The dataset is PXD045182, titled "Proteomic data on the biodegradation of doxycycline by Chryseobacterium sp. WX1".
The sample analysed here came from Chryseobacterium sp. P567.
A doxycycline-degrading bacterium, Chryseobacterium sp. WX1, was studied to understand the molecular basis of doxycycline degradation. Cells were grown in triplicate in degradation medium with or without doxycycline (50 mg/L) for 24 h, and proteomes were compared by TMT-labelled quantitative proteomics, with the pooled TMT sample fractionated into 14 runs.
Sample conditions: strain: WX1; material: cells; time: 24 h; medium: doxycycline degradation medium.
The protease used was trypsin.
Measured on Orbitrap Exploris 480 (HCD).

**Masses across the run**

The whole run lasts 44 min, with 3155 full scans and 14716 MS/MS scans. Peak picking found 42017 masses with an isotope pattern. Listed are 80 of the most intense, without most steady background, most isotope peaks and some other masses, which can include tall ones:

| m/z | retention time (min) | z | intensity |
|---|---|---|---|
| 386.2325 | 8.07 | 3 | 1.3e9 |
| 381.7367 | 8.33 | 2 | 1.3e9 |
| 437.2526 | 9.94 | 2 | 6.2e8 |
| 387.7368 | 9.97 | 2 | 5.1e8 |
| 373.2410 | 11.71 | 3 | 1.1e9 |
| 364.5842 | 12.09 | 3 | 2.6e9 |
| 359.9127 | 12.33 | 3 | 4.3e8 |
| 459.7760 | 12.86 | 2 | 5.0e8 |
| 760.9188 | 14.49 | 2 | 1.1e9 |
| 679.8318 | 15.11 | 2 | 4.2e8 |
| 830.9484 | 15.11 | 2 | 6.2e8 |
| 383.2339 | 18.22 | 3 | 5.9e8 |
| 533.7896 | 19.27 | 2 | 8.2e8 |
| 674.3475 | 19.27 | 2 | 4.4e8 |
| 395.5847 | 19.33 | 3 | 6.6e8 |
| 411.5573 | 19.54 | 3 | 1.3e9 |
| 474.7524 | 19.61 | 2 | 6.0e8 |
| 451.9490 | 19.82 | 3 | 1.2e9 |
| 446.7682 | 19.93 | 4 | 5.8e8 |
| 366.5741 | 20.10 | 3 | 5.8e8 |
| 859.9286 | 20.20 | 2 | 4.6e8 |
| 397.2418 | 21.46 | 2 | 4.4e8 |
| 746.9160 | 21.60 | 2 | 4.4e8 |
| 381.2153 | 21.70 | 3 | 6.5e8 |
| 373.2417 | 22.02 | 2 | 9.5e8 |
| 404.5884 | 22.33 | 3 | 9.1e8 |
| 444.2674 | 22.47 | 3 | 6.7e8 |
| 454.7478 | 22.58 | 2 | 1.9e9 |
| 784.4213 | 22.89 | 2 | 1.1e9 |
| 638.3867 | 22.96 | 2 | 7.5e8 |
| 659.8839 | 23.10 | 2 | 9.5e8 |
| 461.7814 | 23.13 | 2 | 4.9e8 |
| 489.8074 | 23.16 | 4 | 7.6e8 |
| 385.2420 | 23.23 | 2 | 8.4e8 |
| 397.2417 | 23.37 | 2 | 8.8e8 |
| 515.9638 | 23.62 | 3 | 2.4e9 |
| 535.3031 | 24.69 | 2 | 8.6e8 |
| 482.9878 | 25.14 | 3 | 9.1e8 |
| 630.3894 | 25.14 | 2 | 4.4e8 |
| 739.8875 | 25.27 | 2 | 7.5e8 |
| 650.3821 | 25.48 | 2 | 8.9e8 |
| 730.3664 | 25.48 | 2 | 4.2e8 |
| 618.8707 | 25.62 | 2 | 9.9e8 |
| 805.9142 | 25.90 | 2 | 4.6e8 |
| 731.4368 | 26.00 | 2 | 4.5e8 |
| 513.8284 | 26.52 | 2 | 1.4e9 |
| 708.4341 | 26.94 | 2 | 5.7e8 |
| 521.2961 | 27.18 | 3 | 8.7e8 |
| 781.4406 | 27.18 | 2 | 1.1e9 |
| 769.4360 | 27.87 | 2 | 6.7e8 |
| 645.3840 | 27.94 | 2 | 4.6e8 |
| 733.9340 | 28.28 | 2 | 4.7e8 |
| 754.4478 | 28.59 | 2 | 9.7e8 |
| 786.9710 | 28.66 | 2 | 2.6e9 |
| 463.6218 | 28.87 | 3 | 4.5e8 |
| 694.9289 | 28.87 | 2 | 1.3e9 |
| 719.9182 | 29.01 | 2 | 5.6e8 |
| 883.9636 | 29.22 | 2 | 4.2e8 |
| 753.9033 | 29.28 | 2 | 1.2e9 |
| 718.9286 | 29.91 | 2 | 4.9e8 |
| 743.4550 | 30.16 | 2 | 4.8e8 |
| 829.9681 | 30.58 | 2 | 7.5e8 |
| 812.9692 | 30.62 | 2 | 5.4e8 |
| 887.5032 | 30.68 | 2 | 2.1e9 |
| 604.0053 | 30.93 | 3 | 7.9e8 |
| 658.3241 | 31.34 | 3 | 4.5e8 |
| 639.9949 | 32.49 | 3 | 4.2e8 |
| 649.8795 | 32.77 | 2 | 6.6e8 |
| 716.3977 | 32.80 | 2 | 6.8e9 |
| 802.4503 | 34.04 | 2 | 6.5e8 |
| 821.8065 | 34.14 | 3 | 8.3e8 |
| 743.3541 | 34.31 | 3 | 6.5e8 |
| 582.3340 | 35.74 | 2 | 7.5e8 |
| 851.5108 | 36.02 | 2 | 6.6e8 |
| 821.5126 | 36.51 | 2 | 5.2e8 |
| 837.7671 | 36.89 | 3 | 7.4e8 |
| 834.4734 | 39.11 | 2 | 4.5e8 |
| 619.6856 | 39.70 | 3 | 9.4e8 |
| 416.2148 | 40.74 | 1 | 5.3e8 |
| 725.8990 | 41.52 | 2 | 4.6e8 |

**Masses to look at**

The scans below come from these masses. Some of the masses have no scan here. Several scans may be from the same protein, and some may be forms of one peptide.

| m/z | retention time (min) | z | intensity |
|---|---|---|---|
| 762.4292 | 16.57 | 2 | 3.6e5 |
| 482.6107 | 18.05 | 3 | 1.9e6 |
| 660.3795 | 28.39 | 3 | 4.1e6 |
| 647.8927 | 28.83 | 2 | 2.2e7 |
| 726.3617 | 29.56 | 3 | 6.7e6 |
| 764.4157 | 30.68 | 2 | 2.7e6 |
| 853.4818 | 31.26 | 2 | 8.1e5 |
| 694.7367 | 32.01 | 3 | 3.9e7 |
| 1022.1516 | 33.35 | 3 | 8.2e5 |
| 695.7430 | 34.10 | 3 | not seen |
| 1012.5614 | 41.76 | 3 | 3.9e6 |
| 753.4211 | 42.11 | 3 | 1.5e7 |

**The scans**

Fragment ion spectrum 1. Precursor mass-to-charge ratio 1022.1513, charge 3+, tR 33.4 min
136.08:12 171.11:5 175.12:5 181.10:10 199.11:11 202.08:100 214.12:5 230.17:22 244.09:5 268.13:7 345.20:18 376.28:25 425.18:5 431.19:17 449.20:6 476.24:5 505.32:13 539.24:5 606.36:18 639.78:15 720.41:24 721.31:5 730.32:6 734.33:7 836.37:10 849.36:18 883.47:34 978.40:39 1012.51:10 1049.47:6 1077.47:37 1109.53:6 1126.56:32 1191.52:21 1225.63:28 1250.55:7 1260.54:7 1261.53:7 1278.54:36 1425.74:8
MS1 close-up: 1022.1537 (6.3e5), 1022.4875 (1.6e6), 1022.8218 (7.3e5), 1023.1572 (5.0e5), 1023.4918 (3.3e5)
Annotation:
136.08 → imm. Y
171.11 → int PT-CO
181.10 → int PT-H2O
199.11 → int PT
214.12 → int VN
230.17 → intact tag
244.09 → int NE
345.20 → b1
376.28 → y1
449.20 → int SPTY
476.24 → b2
505.32 → y2
606.36 → y3
720.41 → y4
734.33 → b5
849.36 → b6
883.47 → y5
978.40 → b7
1012.51 → y6
1049.47 → a8
1077.47 → b8
1109.53 → y7-NH3
1126.56 → y7
1191.52 → b9
1225.63 → y8
1250.55 → a10
1260.54 → b10-H2O
1261.53 → b10-H2O isotope
1278.54 → b10
1425.74 → y10
Proposed peptides:
1. [TMT6plex]-N[Deamidated]MGSNDEVNSPTYSIVNEYNTEK[TMT6plex] - high, 99%

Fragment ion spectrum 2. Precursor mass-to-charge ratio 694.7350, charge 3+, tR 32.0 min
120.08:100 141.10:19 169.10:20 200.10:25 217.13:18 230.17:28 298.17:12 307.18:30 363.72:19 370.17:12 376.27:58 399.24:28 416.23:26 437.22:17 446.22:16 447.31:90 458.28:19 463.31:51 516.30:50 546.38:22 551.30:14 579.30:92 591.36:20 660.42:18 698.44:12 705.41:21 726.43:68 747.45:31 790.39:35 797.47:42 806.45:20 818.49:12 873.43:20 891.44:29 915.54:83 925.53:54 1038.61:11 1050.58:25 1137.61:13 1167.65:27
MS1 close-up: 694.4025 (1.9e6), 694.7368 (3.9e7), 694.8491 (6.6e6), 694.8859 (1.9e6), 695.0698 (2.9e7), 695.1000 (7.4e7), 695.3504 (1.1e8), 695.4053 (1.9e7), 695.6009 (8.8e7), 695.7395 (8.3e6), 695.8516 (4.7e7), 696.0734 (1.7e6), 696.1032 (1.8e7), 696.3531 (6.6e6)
Annotation: no ion series assigned
Proposed peptides: unassigned

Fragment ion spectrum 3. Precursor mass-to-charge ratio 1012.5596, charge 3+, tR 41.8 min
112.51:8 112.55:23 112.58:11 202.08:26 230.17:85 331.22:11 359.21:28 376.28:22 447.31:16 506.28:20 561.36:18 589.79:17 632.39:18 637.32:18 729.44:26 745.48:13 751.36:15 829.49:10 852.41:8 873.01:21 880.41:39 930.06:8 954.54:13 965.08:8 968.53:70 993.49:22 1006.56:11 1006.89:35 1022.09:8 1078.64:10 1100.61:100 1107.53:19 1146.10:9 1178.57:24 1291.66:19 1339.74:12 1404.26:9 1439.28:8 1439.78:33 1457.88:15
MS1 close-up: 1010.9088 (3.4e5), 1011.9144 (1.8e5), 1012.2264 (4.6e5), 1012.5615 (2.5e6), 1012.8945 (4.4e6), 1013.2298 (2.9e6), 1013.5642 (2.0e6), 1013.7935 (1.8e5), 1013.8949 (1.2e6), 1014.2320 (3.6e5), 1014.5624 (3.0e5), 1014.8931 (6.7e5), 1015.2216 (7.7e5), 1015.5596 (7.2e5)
Annotation:
230.17 → intact tag
331.22 → a1
359.21 → b1
376.28 → y1
447.31 → y2
506.28 → b2
561.36 → y3
632.39 → y4
637.32 → b3
729.44 → y9++
745.48 → y5
751.36 → b4
829.49 → y11++
852.41 → a5
873.01 → y12++
880.41 → b5
965.08 → y14++
968.53 → b13++
993.49 → b6
1006.56 → precursor-H2O+++
1006.89 → precursor-NH3+++
1022.09 → y15++
1078.64 → y16++
1100.61 → y8
1107.53 → b7
1146.10 → b16++
1178.57 → b8
1291.66 → b9
1457.88 → y9
Proposed peptides:
1. [TMT6plex]-EFMNELNAISTVK[TMT6plex]PEELANAK[TMT6plex] - high, 99%

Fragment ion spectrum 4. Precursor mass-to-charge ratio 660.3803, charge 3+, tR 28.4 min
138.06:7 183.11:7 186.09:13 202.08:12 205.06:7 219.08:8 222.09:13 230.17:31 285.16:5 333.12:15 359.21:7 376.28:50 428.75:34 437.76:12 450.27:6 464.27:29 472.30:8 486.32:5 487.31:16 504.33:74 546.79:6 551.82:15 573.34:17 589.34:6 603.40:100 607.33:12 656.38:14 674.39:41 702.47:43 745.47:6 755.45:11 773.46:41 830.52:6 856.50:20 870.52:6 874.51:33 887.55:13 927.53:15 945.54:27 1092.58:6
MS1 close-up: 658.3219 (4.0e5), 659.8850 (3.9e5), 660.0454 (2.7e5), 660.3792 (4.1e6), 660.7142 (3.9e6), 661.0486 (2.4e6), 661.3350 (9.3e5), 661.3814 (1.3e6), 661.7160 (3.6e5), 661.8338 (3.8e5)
Annotation:
186.09 → int GQ
205.06 → int M[Oxidation]G
219.08 → int AM[Oxidation]
230.17 → intact tag
285.16 → int GQV
333.12 → int M[Oxidation]GQ
359.21 → b1
376.28 → y1
472.30 → b2
486.32 → y2-H2O
487.31 → y2-NH3
504.33 → y2
573.34 → b3
603.40 → y3
656.38 → b4-H2O
674.39 → b4
702.47 → y4
745.47 → a5
755.45 → b5-H2O
773.46 → b5
856.50 → b6-H2O
870.52 → y6-NH3
874.51 → b6
887.55 → y6
927.53 → b7-H2O
945.54 → b7
1092.58 → b8
Proposed peptides:
1. [TMT6plex]-ELTTVTAM[Oxidation]GQVVQK[TMT6plex] - high, 99%

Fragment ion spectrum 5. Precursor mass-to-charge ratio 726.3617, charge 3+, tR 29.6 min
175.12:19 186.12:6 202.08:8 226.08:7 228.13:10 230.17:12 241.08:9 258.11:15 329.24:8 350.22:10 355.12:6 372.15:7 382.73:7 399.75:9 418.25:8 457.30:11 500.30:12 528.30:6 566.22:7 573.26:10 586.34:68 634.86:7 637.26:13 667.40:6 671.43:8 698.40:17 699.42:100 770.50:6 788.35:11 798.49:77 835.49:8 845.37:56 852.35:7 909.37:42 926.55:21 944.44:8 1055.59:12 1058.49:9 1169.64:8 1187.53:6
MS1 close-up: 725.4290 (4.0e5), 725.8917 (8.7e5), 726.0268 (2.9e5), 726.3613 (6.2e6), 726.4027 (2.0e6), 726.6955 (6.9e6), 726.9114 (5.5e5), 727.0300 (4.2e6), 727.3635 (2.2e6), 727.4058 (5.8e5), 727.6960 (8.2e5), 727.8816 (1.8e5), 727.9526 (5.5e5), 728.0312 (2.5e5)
Annotation:
175.12 → y1
228.13 → int VQ
230.17 → intact tag
258.11 → int QE
329.24 → b1
372.15 → int QEN
457.30 → b2
566.22 → y4
573.26 → y5-CH4SO
586.34 → b3
637.26 → y5
671.43 → a4
699.42 → b4
770.50 → a5
788.35 → y7-CH4SO
798.49 → b5
845.37 → y8-CH4SO
852.35 → y7
909.37 → y8
926.55 → b6
944.44 → y9-CH4SO
1055.59 → b7
1058.49 → y10-CH4SO
1169.64 → b8
1187.53 → y11-CH4SO
Proposed peptides:
1. [TMT6plex]-VQELVQENVGSQAEM[Oxidation]DR - high, 99%

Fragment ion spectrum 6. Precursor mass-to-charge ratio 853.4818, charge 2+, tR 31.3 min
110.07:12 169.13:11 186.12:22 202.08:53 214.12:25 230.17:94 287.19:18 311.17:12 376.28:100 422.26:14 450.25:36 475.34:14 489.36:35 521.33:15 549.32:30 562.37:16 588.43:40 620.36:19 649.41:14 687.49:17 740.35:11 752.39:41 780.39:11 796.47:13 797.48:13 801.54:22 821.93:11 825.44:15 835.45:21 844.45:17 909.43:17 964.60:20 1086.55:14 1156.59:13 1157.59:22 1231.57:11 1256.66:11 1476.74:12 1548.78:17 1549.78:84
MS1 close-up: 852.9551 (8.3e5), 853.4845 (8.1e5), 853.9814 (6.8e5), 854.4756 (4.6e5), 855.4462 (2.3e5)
Annotation:
186.12 → a2
214.12 → b2
230.17 → intact tag
311.17 → int PVN
376.28 → y1
489.36 → y2
588.43 → y3
687.49 → y4
801.54 → y5
964.60 → y6
Proposed peptides:
1. NVAPVNM[Oxidation]YNVVLK[TMT6plex] - fairly high, 95%

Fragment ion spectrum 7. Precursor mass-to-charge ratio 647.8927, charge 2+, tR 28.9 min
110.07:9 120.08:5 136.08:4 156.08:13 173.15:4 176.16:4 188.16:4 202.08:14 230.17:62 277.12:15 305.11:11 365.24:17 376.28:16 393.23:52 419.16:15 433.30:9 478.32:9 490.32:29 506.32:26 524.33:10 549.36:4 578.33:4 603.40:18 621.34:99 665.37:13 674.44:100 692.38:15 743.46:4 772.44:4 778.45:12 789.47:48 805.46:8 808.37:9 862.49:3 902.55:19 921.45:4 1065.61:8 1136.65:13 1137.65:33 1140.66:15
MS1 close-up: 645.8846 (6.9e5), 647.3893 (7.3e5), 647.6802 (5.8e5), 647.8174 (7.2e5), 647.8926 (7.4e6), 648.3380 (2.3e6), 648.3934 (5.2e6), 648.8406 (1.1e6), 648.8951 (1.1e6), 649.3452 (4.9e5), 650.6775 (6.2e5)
Annotation:
136.08 → imm. Y
230.17 → intact tag
365.24 → a1
376.28 → y1
393.23 → b1
433.30 → y2
478.32 → a2
490.32 → y3
506.32 → b2
603.40 → y4
621.34 → b3
674.44 → y5
692.38 → b4
772.44 → y6-NH3
789.47 → y6
805.46 → b5
862.49 → b6
902.55 → y7
Proposed peptides:
1. [TMT6plex]-YIN[Deamidated]AIGGK[TMT6plex] - high, 99%

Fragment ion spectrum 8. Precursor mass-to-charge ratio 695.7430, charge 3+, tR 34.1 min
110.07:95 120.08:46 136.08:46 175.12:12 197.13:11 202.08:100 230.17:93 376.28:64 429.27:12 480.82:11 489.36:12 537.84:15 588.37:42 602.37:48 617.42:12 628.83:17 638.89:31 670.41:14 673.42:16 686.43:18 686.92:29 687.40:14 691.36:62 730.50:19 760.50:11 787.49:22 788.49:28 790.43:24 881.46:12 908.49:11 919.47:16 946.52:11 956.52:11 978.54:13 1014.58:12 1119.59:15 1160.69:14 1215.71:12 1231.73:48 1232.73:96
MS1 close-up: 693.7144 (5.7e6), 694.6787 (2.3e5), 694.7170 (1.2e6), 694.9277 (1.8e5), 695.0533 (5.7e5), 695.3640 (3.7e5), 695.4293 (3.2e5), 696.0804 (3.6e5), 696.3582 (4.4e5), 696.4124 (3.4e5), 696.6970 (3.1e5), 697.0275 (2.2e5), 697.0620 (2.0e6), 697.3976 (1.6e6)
Annotation:
110.07 → imm. H
136.08 → imm. Y
230.17 → intact tag
376.28 → y1
617.42 → y3
628.83 → b9++
730.50 → y4
956.52 → b7
1119.59 → b8
Proposed peptides:
1. [TMT6plex]-AILDEQGYHVIIQK[TMT6plex] - fairly high, 90%

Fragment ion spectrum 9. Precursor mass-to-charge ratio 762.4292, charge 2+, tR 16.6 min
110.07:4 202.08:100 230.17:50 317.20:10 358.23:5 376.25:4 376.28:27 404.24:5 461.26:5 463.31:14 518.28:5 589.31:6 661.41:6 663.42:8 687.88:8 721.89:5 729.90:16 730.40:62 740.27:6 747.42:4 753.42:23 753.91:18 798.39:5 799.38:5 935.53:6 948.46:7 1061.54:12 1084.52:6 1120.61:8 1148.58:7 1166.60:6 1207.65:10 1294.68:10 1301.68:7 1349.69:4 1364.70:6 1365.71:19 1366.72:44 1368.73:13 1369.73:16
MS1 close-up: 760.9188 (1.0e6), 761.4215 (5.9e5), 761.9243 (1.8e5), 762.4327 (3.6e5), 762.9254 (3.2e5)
Annotation:
230.17 → intact tag
317.20 → b1
376.25 → a2
376.28 → y1
404.24 → b2
461.26 → b3
463.31 → y2
518.28 → b4
589.31 → b5
663.42 → y4
753.42 → precursor-H2O++
753.91 → precursor-NH3++
935.53 → y7
948.46 → b9
1061.54 → b10
1120.61 → y10
1148.58 → b11
1207.65 → y11
Proposed peptides:
1. [TMT6plex]-SSGGASANSLSK[TMT6plex] - fairly high, 90%

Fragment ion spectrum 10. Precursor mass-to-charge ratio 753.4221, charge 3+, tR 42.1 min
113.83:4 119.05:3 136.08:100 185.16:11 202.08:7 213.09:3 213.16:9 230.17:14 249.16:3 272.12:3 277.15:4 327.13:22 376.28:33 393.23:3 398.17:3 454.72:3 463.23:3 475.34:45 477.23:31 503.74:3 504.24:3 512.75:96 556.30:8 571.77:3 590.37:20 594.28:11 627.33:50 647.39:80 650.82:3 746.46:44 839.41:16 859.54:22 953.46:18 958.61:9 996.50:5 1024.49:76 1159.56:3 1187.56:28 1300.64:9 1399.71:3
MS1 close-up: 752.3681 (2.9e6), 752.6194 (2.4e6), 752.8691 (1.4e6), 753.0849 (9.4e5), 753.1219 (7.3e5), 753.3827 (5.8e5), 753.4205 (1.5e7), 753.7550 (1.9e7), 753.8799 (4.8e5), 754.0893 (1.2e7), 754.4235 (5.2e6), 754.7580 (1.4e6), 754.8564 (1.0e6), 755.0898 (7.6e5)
Annotation:
136.08 → imm. Y
185.16 → int LV-CO
213.09 → int PD
213.16 → int LV
230.17 → intact tag
249.16 → int YL-CO
272.12 → int VGD
277.15 → int YL
327.13 → int PDN
376.28 → y1
393.23 → b1
398.17 → int APDN
475.34 → y2
556.30 → b2
590.37 → y3
627.33 → b3
647.39 → y4
746.46 → y5
839.41 → b5
859.54 → y6
953.46 → b6
958.61 → y7
996.50 → a7
1024.49 → b7
1159.56 → a8
1187.56 → b8
1300.64 → b9
1399.71 → b10
Proposed peptides:
1. [TMT6plex]-YYAPDNAYLVIVGDVK[TMT6plex] - high, 99%

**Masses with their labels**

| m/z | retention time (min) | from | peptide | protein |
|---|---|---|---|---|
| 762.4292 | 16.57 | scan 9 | [TMT6plex]-SSGGASANSLSK[TMT6plex] | Insulinase family protein (A0A411DQ42) |
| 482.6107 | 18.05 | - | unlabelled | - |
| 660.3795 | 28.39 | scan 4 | [TMT6plex]-ELTTVTAM[Oxidation]GQVVQK[TMT6plex] | Insulinase family protein (A0A411DQ42) |
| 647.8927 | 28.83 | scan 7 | [TMT6plex]-YIN[Deamidated]AIGGK[TMT6plex] | Insulinase family protein (A0A411DQ42) |
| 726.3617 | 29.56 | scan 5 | [TMT6plex]-VQELVQENVGSQAEM[Oxidation]DR | YfhO family protein (A0AAD0YVS5) |
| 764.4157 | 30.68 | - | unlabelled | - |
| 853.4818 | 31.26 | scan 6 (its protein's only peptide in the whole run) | NVAPVNM[Oxidation]YNVVLK[TMT6plex] | Uncharacterized protein (A0A411DI60) (rests on one peptide) |
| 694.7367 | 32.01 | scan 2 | unlabelled | - |
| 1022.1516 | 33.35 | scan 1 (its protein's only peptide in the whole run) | [TMT6plex]-N[Deamidated]MGSNDEVNSPTYSIVNEYNTEK[TMT6plex] | tsaE (rests on one peptide) |
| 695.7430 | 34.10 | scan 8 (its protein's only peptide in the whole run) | [TMT6plex]-AILDEQGYHVIIQK[TMT6plex] | Glycine betaine ABC transporter substrate-binding protein (A0A411DQC5) (rests on one peptide) |
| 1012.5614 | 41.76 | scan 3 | [TMT6plex]-EFMNELNAISTVK[TMT6plex]PEELANAK[TMT6plex] | a variant or close relative of Insulinase family protein (A0A411DQ42) |
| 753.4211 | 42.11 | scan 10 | [TMT6plex]-YYAPDNAYLVIVGDVK[TMT6plex] | Insulinase family protein (A0A411DQ42) |

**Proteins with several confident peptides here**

- Scans 3, 4, 7, 9 and 10: 5 peptides of Insulinase family protein (EU348_15440, A0A411DQ42, Chryseobacterium indologenes) or of its close relatives.